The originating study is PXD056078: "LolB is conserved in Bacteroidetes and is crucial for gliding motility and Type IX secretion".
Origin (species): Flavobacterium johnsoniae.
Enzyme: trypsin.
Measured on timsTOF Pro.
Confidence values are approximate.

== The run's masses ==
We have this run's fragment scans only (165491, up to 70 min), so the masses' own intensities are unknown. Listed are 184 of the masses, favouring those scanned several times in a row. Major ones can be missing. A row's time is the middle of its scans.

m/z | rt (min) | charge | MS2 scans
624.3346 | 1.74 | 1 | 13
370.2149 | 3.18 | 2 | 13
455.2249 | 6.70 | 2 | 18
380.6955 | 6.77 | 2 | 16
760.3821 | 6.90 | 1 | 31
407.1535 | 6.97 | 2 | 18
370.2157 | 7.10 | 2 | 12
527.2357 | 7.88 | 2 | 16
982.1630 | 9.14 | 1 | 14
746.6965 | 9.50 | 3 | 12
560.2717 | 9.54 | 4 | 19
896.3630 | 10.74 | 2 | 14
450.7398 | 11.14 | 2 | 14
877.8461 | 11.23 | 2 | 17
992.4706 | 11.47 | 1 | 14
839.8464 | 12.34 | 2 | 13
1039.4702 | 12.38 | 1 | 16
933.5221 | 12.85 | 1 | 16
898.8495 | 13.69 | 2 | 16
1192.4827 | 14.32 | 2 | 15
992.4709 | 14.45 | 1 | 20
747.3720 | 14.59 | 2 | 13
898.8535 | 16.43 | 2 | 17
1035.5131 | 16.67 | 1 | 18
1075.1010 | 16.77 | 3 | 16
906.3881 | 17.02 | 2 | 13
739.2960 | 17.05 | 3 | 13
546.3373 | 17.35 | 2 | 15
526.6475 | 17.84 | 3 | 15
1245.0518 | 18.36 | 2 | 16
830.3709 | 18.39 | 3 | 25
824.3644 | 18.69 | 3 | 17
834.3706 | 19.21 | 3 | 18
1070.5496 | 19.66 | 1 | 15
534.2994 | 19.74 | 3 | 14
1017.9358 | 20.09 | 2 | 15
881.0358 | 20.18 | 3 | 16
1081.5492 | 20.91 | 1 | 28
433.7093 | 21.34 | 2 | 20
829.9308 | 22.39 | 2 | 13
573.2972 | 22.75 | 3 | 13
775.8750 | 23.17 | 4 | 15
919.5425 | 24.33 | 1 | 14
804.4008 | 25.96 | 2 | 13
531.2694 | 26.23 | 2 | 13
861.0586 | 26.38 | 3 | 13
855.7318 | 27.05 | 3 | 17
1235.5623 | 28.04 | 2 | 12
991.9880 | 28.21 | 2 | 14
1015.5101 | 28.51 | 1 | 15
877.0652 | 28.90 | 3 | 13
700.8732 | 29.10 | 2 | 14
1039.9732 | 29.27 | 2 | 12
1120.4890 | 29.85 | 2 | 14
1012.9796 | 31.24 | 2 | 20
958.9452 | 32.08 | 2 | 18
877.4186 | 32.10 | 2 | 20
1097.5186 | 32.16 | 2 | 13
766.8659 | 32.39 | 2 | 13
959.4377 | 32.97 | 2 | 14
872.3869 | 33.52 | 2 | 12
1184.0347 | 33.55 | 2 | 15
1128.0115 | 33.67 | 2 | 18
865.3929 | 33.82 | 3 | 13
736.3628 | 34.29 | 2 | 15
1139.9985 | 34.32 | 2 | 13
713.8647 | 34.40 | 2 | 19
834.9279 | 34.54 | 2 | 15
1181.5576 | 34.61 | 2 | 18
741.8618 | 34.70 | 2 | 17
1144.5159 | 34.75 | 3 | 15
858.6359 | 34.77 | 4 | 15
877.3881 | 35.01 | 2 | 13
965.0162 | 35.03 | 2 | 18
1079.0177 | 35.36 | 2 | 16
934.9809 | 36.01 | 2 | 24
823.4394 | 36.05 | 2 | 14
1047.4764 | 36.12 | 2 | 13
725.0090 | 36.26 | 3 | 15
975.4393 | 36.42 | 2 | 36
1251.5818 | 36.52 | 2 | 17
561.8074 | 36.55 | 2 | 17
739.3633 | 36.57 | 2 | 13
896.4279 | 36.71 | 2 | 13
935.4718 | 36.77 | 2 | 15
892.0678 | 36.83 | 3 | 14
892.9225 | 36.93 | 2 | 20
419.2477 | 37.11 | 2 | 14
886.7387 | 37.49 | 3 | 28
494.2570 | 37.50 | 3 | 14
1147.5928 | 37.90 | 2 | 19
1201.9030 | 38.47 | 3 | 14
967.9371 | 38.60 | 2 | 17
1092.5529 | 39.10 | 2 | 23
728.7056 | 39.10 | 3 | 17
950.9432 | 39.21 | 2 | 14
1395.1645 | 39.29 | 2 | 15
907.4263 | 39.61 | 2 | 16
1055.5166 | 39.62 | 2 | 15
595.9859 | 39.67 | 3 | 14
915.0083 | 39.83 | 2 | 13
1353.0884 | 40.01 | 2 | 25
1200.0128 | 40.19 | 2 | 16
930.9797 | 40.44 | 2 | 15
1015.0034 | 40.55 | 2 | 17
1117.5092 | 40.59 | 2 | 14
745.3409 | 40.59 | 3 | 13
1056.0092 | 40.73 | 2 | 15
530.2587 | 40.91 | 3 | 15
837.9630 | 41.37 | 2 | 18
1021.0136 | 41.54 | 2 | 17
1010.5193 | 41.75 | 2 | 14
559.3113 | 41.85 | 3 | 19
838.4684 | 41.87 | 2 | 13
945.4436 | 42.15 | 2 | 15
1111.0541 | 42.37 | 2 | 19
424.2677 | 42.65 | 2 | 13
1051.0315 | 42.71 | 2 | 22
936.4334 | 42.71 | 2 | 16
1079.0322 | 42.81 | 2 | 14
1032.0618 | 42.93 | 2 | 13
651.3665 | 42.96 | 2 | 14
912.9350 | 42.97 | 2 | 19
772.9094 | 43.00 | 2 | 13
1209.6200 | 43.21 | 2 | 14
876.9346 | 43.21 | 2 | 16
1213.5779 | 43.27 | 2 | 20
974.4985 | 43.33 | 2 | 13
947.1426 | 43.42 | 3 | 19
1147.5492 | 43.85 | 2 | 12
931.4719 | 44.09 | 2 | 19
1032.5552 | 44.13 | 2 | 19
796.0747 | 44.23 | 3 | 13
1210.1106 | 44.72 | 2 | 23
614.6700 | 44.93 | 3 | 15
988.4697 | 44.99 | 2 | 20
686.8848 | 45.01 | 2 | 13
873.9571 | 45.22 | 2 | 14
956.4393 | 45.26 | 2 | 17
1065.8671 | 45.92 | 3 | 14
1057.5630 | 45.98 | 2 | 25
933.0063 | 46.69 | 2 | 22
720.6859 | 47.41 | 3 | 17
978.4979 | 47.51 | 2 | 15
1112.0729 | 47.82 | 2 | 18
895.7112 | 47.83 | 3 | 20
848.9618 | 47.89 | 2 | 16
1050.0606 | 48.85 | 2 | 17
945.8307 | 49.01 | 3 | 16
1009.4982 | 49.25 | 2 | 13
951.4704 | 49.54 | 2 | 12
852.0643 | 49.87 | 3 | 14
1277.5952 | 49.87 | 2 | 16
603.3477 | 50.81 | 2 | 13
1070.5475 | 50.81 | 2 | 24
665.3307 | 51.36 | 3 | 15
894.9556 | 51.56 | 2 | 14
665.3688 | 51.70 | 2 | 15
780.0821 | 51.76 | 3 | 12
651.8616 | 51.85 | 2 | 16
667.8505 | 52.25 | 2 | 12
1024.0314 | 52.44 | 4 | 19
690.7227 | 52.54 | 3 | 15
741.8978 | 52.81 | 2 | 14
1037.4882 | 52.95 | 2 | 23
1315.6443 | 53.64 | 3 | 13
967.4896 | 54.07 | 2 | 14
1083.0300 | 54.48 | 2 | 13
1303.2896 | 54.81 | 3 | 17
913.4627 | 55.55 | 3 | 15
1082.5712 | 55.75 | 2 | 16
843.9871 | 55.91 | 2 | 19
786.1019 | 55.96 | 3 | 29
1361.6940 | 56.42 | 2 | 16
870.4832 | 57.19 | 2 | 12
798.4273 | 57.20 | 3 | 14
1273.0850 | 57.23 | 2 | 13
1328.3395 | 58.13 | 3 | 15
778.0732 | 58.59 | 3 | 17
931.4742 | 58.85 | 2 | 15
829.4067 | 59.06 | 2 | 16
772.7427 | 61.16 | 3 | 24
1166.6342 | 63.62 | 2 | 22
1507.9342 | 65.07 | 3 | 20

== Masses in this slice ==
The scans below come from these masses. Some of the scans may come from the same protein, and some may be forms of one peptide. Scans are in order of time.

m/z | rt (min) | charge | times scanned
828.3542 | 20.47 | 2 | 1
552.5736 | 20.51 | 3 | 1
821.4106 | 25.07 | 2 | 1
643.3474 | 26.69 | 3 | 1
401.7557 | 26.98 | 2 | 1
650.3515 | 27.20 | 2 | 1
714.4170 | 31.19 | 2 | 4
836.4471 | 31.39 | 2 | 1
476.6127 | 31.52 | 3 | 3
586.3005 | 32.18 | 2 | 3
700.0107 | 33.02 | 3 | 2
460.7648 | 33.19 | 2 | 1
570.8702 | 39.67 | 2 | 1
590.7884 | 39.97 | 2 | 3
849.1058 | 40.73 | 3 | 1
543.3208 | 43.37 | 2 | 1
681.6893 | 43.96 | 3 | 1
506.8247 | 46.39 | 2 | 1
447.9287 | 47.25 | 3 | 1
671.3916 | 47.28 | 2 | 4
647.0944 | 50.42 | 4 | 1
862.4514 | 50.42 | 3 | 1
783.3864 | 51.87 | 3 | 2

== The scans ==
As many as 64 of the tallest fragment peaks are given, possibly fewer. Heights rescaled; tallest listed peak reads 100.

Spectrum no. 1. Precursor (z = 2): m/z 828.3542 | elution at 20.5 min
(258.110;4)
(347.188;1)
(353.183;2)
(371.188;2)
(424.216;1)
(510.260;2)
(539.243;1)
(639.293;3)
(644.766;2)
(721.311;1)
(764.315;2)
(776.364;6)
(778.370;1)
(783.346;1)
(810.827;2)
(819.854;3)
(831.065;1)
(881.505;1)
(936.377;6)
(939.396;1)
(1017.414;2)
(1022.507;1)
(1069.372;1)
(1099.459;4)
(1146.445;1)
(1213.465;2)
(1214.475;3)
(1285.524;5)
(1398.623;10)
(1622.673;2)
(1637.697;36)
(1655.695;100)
Fragment annotation: 1398.623: y11, 776.364: y6, 936.377: y7, 1285.524: y10, 1099.459: y8, 258.110: b2, 1214.475: y9, 819.854: p-17^2, 639.293: y5, 1017.414: b8, 371.188: b3, 510.260: y4, 353.183: b3-18, 539.243: b5-18, 1146.445: b9, 347.188: y3, 424.216: b4-18
Best candidate: EQIADYC[Carbamidomethyl]HEYEAK [secure, 99%]
From: Glucosamine-6-phosphate deaminase (Fjoh_2381, A5FHB8)

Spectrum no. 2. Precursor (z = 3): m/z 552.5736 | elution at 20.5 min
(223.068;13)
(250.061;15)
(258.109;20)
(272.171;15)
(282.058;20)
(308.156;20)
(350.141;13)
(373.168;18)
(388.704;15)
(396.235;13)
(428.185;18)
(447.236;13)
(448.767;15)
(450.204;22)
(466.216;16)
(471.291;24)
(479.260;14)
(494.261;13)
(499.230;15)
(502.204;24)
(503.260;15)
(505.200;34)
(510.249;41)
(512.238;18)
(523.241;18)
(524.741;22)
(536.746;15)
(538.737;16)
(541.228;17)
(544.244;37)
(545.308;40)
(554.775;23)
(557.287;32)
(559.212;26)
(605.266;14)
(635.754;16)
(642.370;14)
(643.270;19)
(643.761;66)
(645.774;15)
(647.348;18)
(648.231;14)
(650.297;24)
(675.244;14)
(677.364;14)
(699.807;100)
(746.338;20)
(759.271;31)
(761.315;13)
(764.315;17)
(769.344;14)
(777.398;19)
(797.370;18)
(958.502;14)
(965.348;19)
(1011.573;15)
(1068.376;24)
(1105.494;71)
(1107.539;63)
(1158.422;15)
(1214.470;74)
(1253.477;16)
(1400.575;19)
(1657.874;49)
The same neutral mass as scan 1, in a different charge state and at about the same time. Shared peaks include that scan's b2, y4 and y9.
Fragment annotation: 699.807: y11^2, 1214.470: y9, 510.249: y4, 258.109: b2, 643.270: y10^2, 541.228: y8-18^2
Best candidate: EQIADYC[Carbamidomethyl]HEYEAK [probable, 90%]
From: Glucosamine-6-phosphate deaminase (Fjoh_2381, A5FHB8)

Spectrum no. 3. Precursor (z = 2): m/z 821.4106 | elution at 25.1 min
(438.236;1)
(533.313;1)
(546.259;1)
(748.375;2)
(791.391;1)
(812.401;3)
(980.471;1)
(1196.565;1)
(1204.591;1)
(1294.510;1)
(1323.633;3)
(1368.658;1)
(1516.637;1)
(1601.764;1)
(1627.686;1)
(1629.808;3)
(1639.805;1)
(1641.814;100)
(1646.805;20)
Fragment annotation: 1641.814: p, 812.401: p-18^2, 748.375: b13^2, 791.391: b7, 438.236: y3, 1204.591: b11, 533.313: b5, 1196.565: y10, 546.259: b10^2, 980.471: y8
Best candidate: FGIKSEEADNIYQK [probable, 90%]
From: Glucosamine-6-phosphate deaminase (Fjoh_2381, A5FHB8)

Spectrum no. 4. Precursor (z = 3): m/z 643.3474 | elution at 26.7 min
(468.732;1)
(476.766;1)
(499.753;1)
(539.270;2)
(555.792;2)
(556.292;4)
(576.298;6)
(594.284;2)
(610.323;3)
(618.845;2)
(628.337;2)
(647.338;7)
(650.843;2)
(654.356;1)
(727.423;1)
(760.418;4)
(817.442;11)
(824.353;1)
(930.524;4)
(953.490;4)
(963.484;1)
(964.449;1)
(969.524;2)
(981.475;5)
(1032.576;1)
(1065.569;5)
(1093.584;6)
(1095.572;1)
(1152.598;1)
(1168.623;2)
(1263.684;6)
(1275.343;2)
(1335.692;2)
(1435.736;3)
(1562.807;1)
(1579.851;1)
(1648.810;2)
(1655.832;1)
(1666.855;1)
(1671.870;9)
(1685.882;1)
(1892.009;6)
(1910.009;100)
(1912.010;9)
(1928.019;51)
Fragment annotation: 1928.019: p, 817.442: y9, 1671.870: y16, 647.338: y7, 1093.584: b9-18, 576.298: y6, 1263.684: b11-18, 981.475: b8-17, 930.524: y10, 556.292: b9^2, 760.418: y8, 610.323: b5-18, 1335.692: b12-17, 1168.623: b10, 628.337: b5, 650.843: y13^2, 499.753: b8^2, 1666.855: b16-18, 1579.851: b15-18
Best candidate: QKENKPC[Carbamidomethyl]ILGLATGSSPK [probable, 90%]
From: Glucosamine-6-phosphate deaminase (Fjoh_2381, A5FHB8)

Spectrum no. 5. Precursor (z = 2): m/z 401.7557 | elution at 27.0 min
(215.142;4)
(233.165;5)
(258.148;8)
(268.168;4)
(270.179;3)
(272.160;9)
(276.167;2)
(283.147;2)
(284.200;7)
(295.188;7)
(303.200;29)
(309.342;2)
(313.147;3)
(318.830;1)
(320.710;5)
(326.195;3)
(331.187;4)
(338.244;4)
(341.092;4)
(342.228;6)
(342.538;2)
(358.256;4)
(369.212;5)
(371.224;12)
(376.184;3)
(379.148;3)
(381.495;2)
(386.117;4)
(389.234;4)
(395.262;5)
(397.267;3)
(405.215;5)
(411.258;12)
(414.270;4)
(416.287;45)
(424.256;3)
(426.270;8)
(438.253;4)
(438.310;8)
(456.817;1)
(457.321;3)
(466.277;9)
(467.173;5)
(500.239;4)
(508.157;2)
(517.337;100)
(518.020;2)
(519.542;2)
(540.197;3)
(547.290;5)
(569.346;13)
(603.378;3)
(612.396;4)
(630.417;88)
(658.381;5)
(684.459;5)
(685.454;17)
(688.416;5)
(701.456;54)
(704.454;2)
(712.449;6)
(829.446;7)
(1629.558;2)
Fragment annotation: 517.337: y5, 630.417: y6, 701.456: y7, 416.287: y4, 303.200: y3, 272.160: int TLG, 342.228: y7-18^2, 369.212: b4-18, 612.396: y6-18, 268.168: b3-18, 270.179: int LGV
Best candidate: TAITLGVK [secure, 99%]
From: Glucosamine-6-phosphate deaminase (Fjoh_2381, A5FHB8)

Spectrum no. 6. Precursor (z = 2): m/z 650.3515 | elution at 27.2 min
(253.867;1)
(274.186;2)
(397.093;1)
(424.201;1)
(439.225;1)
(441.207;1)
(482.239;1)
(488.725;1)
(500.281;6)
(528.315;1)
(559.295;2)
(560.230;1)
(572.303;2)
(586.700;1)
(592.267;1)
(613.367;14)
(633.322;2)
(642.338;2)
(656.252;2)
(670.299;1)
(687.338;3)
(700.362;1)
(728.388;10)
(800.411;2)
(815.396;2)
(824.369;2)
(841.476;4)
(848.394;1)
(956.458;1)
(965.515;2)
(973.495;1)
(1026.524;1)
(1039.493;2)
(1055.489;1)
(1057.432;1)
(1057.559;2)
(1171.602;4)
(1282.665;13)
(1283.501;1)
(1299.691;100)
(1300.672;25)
Fragment annotation: 1299.691: p, 613.367: y5, 728.388: y6, 500.281: y4, 841.476: y7, 1171.602: y10, 687.338: b6, 572.303: b5, 800.411: b7, 1057.559: y9, 274.186: y2, 1026.524: b9, 441.207: b4-18, 670.299: b6-17
Best candidate: KNSEIDIPEVR [secure, 99%]
From: Glucosamine-6-phosphate deaminase (Fjoh_2381, A5FHB8)

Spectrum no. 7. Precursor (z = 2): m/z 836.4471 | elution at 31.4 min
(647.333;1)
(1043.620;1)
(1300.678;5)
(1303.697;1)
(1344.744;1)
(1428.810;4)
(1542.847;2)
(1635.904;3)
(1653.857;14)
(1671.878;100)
Fragment annotation: 1300.678: y13, 1428.810: y14, 1542.847: y15, 1043.620: y11, 647.333: y7
Best candidate: ENKPC[Carbamidomethyl]ILGLATGSSPK [probable, 90%]
From: Glucosamine-6-phosphate deaminase (Fjoh_2381, A5FHB8)

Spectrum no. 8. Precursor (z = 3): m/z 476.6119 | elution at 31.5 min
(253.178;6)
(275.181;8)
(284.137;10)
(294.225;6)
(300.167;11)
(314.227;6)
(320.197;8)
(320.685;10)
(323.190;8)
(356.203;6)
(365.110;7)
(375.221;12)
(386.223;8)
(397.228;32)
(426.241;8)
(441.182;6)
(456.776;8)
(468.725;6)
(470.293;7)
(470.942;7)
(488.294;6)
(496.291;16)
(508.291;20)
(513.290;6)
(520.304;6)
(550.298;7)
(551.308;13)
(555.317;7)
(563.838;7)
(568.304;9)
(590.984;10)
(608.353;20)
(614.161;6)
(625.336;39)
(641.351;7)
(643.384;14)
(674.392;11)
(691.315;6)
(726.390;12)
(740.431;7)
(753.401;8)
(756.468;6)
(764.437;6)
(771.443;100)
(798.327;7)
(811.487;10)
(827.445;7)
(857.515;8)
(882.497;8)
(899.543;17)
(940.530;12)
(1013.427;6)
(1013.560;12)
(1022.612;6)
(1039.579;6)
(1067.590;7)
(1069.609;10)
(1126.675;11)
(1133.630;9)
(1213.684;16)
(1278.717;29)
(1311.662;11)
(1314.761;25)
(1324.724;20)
Fragment annotation: 771.443: y6, 625.336: int PWLVE, 397.228: int PWL, 1314.761: y11, 899.543: y7, 1213.684: y10, 496.291: int PWLV, 1013.560: y8, 940.530: b8, 375.221: y3, 674.392: y5, 1126.675: y9, 320.685: b6-17^2, 320.197: b6-18^2, 882.497: y7-17, 386.223: y6^2, 641.351: b11^2, 555.317: y9-17^2, 470.293: y4-18, 470.942: p-17^3, 563.838: y9^2
Best candidate: LTSINKPWLVEK [secure, 99%]
From: Glucosamine-6-phosphate deaminase (Fjoh_2381, A5FHB8)

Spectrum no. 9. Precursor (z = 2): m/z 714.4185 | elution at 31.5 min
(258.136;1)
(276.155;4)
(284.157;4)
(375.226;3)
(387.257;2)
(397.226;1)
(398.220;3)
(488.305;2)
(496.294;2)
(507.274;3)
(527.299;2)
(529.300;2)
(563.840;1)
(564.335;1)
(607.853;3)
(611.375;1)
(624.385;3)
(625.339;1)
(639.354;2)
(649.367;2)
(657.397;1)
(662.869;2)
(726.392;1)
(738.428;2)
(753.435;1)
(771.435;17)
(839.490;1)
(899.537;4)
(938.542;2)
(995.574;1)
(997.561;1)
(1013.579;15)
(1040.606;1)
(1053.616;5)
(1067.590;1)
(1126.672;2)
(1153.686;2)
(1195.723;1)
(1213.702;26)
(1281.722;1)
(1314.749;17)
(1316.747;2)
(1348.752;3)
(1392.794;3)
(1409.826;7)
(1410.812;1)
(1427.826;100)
Same neutral mass as scan 8, in a different charge state and at about the same time. Recurring here: that scan's y3, y6, y7, y8, y9, y9^2, y10 and y11.
Fragment annotation: 1427.826: p, 1213.702: y10, 771.435: y6, 1314.749: y11, 1013.579: y8, 1053.616: b9, 899.537: y7, 284.157: b3-18, 276.155: y2, 375.226: y3, 496.294: int PWLV, 1126.672: y9, 529.300: b5, 488.305: y4, 649.367: y11-17^2, 397.226: int PWL, 625.339: int PWLVE, 1281.722: b11, 753.435: y6-18, 995.574: y8-18, 657.397: b6, 563.840: y9^2
Best candidate: LTSINKPWLVEK [secure, 99%]
From: Glucosamine-6-phosphate deaminase (Fjoh_2381, A5FHB8)

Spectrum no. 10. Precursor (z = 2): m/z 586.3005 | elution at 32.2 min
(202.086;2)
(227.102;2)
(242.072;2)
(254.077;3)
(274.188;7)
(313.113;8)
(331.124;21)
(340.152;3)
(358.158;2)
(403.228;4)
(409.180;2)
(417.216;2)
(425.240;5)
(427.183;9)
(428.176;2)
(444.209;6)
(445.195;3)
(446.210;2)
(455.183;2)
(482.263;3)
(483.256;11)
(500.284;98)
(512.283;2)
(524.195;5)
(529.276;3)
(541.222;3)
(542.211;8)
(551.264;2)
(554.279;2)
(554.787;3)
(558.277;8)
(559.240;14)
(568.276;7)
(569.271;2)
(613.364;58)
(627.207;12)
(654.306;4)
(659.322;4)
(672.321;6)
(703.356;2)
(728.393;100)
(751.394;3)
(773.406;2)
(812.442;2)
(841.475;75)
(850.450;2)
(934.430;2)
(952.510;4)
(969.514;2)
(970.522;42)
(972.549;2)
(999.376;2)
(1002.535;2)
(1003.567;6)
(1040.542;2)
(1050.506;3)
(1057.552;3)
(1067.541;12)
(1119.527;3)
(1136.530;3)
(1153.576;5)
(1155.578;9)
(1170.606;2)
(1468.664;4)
Compared with scan 6, this peptide measures about 128.10 Da lighter. Shared peaks include scan 6's y2, y4, y5, y6, y7 and y9. Shifted by that mass: scan 6's b5 to 444.209 (b4 here), b6 to 559.240 (b5 here), b7 to 672.321 (b6 here).
Fragment annotation: 728.393: y6, 500.284: y4, 841.475: y7, 613.364: y5, 970.522: y8, 331.124: b3, 559.240: b5, 483.256: y4-17, 427.183: b4-17, 542.211: b5-17, 313.113: b3-18, 274.188: y2, 672.321: b6, 444.209: b4, 403.228: y3, 654.306: b6-18, 952.510: y8-18, 541.222: b5-18, 1057.552: y9, 445.195: int SEID, 529.276: y9^2, 340.152: int EID-18, 1040.542: y9-17, 202.086: b2, 358.158: int EID, 227.102: int PE
Best candidate: NSEIDIPEVR [secure, 99%]
From: Glucosamine-6-phosphate deaminase (Fjoh_2381, A5FHB8)

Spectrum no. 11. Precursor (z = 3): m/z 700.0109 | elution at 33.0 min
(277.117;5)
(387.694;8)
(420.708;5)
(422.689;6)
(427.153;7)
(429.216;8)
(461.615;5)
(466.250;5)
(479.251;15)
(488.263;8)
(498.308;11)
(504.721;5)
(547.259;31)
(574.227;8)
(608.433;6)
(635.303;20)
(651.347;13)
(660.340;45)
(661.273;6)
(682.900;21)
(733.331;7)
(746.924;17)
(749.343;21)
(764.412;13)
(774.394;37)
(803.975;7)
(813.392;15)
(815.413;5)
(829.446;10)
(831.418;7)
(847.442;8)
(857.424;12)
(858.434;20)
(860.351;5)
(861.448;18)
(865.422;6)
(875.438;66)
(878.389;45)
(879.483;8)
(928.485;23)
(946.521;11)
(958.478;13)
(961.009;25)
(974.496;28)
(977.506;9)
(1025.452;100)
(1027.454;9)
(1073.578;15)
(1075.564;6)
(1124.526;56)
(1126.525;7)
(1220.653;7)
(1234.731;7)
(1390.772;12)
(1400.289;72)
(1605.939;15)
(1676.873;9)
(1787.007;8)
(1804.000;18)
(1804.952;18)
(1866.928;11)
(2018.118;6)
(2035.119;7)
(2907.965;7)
Fragment annotation: 1025.452: y9, 875.438: b7, 1124.526: y10, 660.340: b5, 878.389: y8, 774.394: b6, 547.259: b4, 974.496: b8, 749.343: y7, 635.303: y6, 479.251: b8-17^2, 1073.578: b9, 857.424: b7-18, 387.694: b6^2, 429.216: b7-18^2, 847.442: a7, 1220.653: b10, 504.721: y9-17^2, 277.117: int FE
Best candidate: RFENINTVVFENSNEASK [secure, 99%]
From: Glucosamine-6-phosphate deaminase (Fjoh_2381, A5FHB8)

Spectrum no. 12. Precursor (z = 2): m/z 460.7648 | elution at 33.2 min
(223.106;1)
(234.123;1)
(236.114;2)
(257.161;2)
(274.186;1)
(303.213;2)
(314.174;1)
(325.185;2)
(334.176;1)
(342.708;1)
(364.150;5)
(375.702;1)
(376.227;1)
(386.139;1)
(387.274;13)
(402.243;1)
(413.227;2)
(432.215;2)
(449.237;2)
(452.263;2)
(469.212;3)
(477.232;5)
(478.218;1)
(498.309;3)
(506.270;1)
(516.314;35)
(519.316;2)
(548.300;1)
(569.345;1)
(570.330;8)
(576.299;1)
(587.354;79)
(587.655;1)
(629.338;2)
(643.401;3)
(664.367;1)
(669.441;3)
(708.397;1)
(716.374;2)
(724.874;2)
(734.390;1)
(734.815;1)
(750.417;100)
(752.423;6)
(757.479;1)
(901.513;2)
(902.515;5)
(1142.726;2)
Fragment annotation: 750.417: y6, 587.354: y5, 516.314: y4, 387.274: y3, 570.330: y5-17, 477.232: int LYAE, 364.150: int YAE, 498.309: y4-18, 629.338: b6-18, 257.161: y2-17, 569.345: y5-18, 334.176: b3, 274.186: y2, 314.174: int AEL
Best candidate: GLYAELVR [secure, 99%]
From: Glucosamine-6-phosphate deaminase (Fjoh_2381, A5FHB8)

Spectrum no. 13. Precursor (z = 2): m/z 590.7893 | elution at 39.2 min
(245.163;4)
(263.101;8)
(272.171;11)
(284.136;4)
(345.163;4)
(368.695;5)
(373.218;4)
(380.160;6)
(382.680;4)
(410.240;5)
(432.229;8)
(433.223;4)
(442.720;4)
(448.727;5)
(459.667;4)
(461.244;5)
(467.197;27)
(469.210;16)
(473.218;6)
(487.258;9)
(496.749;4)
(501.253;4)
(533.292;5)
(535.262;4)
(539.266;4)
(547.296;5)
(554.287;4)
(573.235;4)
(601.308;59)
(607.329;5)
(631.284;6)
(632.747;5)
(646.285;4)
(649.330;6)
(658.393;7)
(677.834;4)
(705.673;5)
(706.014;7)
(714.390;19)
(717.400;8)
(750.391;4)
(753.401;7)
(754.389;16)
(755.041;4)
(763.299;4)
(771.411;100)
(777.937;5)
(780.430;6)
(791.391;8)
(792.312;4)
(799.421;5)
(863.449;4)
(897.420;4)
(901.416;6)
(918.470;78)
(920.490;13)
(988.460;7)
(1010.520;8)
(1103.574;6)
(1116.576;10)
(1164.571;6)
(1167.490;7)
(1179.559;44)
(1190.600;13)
Fragment annotation: 771.411: y7, 918.470: y8, 601.308: y5, 467.197: b4, 714.390: y6, 754.389: y7-17, 272.171: y2, 487.258: y4, 263.101: b2, 988.460: b9-18, 753.401: y7-18, 373.218: y3
Best candidate: DFFGLNNTPR [secure, 99%]
From: Glucosamine-6-phosphate deaminase (Fjoh_2381, A5FHB8)

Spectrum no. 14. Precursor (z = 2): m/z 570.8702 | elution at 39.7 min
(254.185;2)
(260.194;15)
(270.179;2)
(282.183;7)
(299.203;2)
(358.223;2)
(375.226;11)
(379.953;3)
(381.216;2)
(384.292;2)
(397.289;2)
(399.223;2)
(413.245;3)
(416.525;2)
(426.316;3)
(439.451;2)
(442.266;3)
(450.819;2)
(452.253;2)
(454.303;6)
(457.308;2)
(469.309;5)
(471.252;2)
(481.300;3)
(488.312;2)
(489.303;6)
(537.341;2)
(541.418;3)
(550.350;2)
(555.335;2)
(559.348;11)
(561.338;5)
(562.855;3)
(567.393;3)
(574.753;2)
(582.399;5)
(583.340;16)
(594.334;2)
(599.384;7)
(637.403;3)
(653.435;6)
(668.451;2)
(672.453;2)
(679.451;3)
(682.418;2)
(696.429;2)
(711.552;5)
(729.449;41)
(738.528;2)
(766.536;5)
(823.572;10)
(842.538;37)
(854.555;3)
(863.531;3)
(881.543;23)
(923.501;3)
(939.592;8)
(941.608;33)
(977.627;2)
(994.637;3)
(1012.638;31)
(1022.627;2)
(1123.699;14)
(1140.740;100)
Fragment annotation: 1140.740: p, 729.449: y7, 842.538: y8, 941.608: y9, 1012.638: y10, 881.543: b9, 260.194: y2, 559.348: y5, 375.226: y3, 282.183: b3-17, 653.435: b7, 489.303: b10-17^2, 469.309: b5, 582.399: b6, 863.531: b9-18, 994.637: b10, 299.203: b3, 488.312: y4
Best candidate: KAVLGLALDLK [secure, 99%]
From: Glucosamine-6-phosphate deaminase (Fjoh_2381, A5FHB8)

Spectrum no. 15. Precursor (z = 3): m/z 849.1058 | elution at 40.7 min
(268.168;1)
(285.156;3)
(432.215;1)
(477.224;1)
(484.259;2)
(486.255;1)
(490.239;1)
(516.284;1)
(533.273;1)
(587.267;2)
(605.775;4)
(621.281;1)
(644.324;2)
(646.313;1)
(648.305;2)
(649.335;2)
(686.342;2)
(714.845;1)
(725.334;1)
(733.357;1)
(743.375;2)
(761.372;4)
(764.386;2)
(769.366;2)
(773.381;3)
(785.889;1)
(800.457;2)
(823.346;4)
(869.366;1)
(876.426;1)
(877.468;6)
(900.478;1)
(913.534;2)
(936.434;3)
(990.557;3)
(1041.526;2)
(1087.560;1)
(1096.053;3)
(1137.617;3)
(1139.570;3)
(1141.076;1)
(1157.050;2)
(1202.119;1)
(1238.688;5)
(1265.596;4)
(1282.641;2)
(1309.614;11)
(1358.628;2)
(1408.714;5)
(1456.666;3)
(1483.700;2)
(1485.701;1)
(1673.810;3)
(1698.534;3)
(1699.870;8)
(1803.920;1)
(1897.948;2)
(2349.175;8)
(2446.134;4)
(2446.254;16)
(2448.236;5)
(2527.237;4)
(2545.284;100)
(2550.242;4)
Fragment annotation: 2446.254: y22, 1309.614: b12, 2349.175: y21, 877.468: y8, 990.557: y9, 1137.617: y10, 1096.053: y19^2, 1139.570: y20^2, 484.259: b5-18, 769.366: b14-18^2, 764.386: y7, 646.313: b12-18^2, 516.284: int PASFL, 268.168: b3, 486.255: int LDKE, 1087.560: y19-17^2
Best candidate: VPASFLQEHDNAVFILDKEASSK [probable, 90%]
From: Glucosamine-6-phosphate deaminase (Fjoh_2381, A5FHB8)
Another precursor seems to contribute: NVAFTDILSDGSSENK, charge 2, m/z 848.90; its peaks: 285.156: b3, 533.273: b5, 648.305: b6, 823.346: y8, 936.434: y9, 1265.596: y12, 1483.700: y14

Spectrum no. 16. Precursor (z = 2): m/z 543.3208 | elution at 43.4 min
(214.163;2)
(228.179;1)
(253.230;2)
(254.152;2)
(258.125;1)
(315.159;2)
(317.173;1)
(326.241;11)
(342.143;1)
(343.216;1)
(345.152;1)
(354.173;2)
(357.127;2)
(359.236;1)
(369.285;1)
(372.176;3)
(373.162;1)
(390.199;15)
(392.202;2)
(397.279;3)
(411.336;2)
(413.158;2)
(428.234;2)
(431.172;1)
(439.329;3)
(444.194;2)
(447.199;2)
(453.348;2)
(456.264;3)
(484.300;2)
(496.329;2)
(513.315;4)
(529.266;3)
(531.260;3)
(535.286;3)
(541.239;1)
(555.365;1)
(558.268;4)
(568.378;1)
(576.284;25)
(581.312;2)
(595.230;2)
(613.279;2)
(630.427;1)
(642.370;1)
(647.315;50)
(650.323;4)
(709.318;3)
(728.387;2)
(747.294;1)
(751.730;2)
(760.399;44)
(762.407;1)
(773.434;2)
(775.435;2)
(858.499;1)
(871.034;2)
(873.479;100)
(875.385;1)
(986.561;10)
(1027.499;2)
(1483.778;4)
Fragment annotation: 873.479: y8, 647.315: y6, 760.399: y7, 576.284: y5, 390.199: y4, 326.241: b3, 986.561: y9, 558.268: y5-18, 439.329: b4, 411.336: a4, 428.234: y8-18^2, 315.159: y6-18^2, 258.125: int AW
Best candidate: VILLAWGEGK [secure, 99%]
From: Glucosamine-6-phosphate deaminase (Fjoh_2381, A5FHB8)

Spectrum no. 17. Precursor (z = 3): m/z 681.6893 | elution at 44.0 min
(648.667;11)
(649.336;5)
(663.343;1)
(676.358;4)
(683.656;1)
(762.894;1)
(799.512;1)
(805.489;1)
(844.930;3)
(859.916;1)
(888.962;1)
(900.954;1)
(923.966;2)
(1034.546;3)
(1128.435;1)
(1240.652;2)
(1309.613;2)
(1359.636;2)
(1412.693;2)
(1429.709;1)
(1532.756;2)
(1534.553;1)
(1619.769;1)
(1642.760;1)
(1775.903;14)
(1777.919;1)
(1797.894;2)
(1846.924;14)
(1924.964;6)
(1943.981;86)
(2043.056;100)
Against scan 15, this peptide measures about 502.25 Da lighter. Shared peaks include scan 15's b12. Moved by the same mass, divided by the ion's charge: scan 15's y19^2 to 844.930 (y14^2 here), y21 to 1846.924 (y16 here), y22 to 1943.981 (y17 here).
Fragment annotation: 2043.056: p, 1943.981: y17, 1846.924: y16, 1775.903: y15, 648.667: y17^3, 1034.546: y9, 844.930: y14^2, 923.966: y16^2, 1309.613: b12
Best candidate: VPASFLQEHDNAVFILDK [probable, 90%]
From: Glucosamine-6-phosphate deaminase (Fjoh_2381, A5FHB8)

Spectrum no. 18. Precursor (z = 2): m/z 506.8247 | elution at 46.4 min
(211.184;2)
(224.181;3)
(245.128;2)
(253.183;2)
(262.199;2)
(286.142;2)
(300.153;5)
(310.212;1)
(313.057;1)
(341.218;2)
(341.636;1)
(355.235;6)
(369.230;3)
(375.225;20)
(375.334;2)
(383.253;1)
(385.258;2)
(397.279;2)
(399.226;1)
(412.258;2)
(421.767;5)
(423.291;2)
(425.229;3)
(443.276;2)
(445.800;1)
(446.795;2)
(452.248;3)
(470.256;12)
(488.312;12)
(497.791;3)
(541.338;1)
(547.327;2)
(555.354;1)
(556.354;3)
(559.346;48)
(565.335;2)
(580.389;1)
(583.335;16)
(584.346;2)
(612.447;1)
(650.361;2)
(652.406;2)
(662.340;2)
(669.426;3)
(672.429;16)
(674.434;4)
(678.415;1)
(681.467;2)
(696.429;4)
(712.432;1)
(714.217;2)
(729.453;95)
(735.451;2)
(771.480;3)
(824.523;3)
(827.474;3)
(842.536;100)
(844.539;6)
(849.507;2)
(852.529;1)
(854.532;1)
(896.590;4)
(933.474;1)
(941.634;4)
Relative to scan 14, this peptide measures about 128.09 Da lighter. Shared peaks include scan 14's y3, y4, y5, y7 and y8. Shifted by that mass: that scan's b5 to 341.218 (b4 here).
Fragment annotation: 842.536: y8, 729.453: y7, 559.346: y5, 375.225: y3, 672.429: y6, 488.312: y4, 355.235: int LGLA, 421.767: y8^2, 824.523: y8-18, 341.218: b4, 541.338: y5-18, 712.432: y7-17
Best candidate: AVLGLALDLK [secure, 99%]
From: Glucosamine-6-phosphate deaminase (Fjoh_2381, A5FHB8)

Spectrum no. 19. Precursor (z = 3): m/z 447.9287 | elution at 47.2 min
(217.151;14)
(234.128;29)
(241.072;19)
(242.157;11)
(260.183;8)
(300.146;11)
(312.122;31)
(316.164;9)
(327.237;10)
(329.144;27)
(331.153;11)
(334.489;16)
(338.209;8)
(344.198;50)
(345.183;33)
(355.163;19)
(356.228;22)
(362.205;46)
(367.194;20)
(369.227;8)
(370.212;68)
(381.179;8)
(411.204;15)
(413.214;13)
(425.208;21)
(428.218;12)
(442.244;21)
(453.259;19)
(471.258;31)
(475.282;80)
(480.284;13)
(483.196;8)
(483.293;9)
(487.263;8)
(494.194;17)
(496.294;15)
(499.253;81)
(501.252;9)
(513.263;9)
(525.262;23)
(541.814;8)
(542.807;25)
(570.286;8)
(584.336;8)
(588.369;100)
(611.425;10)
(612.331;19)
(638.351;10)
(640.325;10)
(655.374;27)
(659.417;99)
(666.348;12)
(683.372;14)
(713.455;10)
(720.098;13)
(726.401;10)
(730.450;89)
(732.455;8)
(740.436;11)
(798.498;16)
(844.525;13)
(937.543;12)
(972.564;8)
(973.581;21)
Fragment annotation: 588.369: y5, 659.417: y6, 730.450: y7, 499.253: b5, 475.282: y4, 370.212: b4, 344.198: y3-18, 362.205: y3, 345.183: y3-17, 471.258: a5, 655.374: a7, 329.144: int AQE, 612.331: b6, 683.372: b7, 428.218: int VAQE, 666.348: b7-17, 972.564: y9, 541.814: y10-18^2
Best candidate: AVAQEIAALIQSK [secure, 99%]
From: Glucosamine-6-phosphate deaminase (Fjoh_2381, A5FHB8)

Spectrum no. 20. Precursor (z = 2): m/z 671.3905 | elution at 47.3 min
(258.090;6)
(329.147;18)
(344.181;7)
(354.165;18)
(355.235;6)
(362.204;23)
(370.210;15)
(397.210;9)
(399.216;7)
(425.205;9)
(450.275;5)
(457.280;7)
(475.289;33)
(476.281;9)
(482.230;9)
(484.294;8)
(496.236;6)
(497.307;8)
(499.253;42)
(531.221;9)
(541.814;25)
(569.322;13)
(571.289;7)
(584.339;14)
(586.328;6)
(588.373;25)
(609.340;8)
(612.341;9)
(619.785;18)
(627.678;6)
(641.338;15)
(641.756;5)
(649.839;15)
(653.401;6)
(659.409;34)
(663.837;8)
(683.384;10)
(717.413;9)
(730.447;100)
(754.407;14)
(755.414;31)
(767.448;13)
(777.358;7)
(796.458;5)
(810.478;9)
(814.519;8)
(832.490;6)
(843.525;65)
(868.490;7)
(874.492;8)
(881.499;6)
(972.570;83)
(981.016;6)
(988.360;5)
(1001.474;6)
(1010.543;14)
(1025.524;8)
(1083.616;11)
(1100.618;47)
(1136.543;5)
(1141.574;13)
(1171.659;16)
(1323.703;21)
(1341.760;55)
Same neutral mass as scan 19, in a different charge state and at about the same time. Shared peaks include scan 19's b6, b7, y3, y4, y5, y6, y7 and y9.
Fragment annotation: 730.447: y7, 972.570: y9, 843.525: y8, 1100.618: y10, 499.253: b5, 659.409: y6, 475.289: y4, 588.373: y5, 541.814: y10-18^2, 362.204: y3, 329.147: int AQE, 1171.659: y11, 370.210: b4, 584.339: a6, 754.407: b8, 1083.616: y10-17, 683.384: b7, 482.230: b5-17, 612.341: b6, 457.280: y4-18, 586.328: y11^2, 355.235: int LIQ
Best candidate: AVAQEIAALIQSK [secure, 99%]
From: Glucosamine-6-phosphate deaminase (Fjoh_2381, A5FHB8)

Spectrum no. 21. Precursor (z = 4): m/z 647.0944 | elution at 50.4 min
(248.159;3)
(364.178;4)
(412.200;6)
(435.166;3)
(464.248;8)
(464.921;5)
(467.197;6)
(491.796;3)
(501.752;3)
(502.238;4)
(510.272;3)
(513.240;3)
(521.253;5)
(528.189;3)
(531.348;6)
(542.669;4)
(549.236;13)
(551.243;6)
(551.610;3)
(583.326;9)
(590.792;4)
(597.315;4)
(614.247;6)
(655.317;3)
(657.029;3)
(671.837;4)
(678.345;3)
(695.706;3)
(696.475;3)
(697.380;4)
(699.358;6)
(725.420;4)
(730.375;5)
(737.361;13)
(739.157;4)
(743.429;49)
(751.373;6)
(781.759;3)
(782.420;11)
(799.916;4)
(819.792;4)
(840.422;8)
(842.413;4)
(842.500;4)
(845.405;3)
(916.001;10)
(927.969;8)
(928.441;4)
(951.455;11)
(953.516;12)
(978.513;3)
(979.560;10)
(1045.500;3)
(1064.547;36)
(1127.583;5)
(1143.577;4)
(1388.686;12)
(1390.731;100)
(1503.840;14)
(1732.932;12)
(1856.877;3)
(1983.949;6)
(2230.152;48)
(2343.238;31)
Fragment annotation: 1390.731: y13, 743.429: y7, 2230.152: y20, 1064.547: b9-18, 2343.238: y21, 737.361: b6-18, 951.455: b8-18, 916.001: y17^2, 979.560: y9, 464.248: y13^3, 531.348: y5, 725.420: y7-18, 842.500: y8, 781.759: y21^3, 248.159: y2
Best candidate: ELLFDHVDILPENAHVPDGLLTK [probable, 90%]
From: Glucosamine-6-phosphate deaminase (Fjoh_2381, A5FHB8)

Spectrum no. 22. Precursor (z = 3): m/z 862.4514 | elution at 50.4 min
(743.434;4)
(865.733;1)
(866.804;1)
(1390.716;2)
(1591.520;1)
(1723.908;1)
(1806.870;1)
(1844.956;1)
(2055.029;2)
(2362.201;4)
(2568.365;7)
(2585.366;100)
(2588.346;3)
Fragment annotation: 2585.366: p, 743.434: y7, 1390.716: y13, 2055.029: b18
Best candidate: ELLFDHVDILPENAHVPDGLLTK [uncertain, 60%]
From: Glucosamine-6-phosphate deaminase (Fjoh_2381, A5FHB8), if the peptide is right

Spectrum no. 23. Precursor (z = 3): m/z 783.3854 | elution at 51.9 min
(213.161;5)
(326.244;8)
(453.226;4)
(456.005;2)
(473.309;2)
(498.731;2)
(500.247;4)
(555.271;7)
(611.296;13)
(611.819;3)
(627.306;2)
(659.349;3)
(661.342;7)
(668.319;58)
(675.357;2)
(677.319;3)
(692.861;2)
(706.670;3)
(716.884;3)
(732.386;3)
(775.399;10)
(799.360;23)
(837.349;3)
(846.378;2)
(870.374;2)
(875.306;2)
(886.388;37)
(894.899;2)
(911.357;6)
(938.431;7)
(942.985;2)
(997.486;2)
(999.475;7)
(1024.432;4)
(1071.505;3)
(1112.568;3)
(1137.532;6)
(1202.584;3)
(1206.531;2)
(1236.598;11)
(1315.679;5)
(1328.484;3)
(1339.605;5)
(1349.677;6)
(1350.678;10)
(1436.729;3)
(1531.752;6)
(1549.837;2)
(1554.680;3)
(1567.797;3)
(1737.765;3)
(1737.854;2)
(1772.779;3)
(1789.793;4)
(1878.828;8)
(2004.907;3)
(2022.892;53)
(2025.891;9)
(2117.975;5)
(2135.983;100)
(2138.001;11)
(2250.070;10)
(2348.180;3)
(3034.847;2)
Fragment annotation: 2135.983: y19, 668.319: y6, 2022.892: y18, 886.388: y8, 799.360: y7, 611.296: y5, 1236.598: b11, 775.399: b14^2, 1350.678: b12+i, 326.244: b3, 938.431: y17^2, 999.475: y9, 1531.752: b14-18, 1349.677: b12, 2117.975: y19-18, 213.161: b2, 453.226: y3, 500.247: y9^2, 1112.568: y10, 2004.907: y18-18, 1554.680: y14, 1737.854: b16, 894.899: y16^2, 473.309: b4, 846.378: y15^2
Best candidate: VLIFSPHPDDDIISMGGTFMR [secure, 99%]
From: Glucosamine-6-phosphate deaminase (Fjoh_2381, A5FHB8)

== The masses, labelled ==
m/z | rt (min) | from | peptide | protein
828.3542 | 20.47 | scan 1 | EQIADYC[Carbamidomethyl]HEYEAK | Glucosamine-6-phosphate deaminase (A5FHB8)
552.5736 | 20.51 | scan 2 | EQIADYC[Carbamidomethyl]HEYEAK | Glucosamine-6-phosphate deaminase (A5FHB8)
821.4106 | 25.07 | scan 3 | FGIKSEEADNIYQK | Glucosamine-6-phosphate deaminase (A5FHB8)
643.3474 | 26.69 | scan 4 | QKENKPC[Carbamidomethyl]ILGLATGSSPK | Glucosamine-6-phosphate deaminase (A5FHB8)
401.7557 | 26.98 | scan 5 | TAITLGVK | Glucosamine-6-phosphate deaminase (A5FHB8)
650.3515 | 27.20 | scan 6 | KNSEIDIPEVR | Glucosamine-6-phosphate deaminase (A5FHB8)
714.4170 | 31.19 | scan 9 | LTSINKPWLVEK | Glucosamine-6-phosphate deaminase (A5FHB8)
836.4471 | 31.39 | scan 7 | ENKPC[Carbamidomethyl]ILGLATGSSPK | Glucosamine-6-phosphate deaminase (A5FHB8)
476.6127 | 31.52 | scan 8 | LTSINKPWLVEK | Glucosamine-6-phosphate deaminase (A5FHB8)
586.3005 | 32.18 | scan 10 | NSEIDIPEVR | Glucosamine-6-phosphate deaminase (A5FHB8)
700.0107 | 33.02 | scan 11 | RFENINTVVFENSNEASK | Glucosamine-6-phosphate deaminase (A5FHB8)
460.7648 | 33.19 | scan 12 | GLYAELVR | Glucosamine-6-phosphate deaminase (A5FHB8)
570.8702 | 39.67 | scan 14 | KAVLGLALDLK | Glucosamine-6-phosphate deaminase (A5FHB8)
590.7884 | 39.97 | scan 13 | DFFGLNNTPR | Glucosamine-6-phosphate deaminase (A5FHB8)
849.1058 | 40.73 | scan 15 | VPASFLQEHDNAVFILDKEASSK | Glucosamine-6-phosphate deaminase (A5FHB8)
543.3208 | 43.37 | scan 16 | VILLAWGEGK | Glucosamine-6-phosphate deaminase (A5FHB8)
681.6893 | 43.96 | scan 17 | VPASFLQEHDNAVFILDK | Glucosamine-6-phosphate deaminase (A5FHB8)
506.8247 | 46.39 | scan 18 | AVLGLALDLK | Glucosamine-6-phosphate deaminase (A5FHB8)
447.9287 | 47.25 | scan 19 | AVAQEIAALIQSK | Glucosamine-6-phosphate deaminase (A5FHB8)
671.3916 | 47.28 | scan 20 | AVAQEIAALIQSK | Glucosamine-6-phosphate deaminase (A5FHB8)
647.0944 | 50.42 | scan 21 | ELLFDHVDILPENAHVPDGLLTK | Glucosamine-6-phosphate deaminase (A5FHB8)
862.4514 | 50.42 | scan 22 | ELLFDHVDILPENAHVPDGLLTK (uncertain) | Glucosamine-6-phosphate deaminase (A5FHB8), if the peptide is right
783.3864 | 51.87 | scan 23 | VLIFSPHPDDDIISMGGTFMR | Glucosamine-6-phosphate deaminase (A5FHB8)

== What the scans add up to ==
- Scans 1, 2, 3, 4, 5, 6, 7, 8, 9, 10, 11, 12, 13, 14, 15, 16, 17, 18, 19, 20, 21 and 23: 19 peptides of Glucosamine-6-phosphate deaminase (Fjoh_2381, A5FHB8). These scans cover residues 15-71, 108-143, 192-209, 217-226, 242-276, 286-296, 363-383, 422-435 and 444-454 of its 642 residues. Scan 22 may belong here too.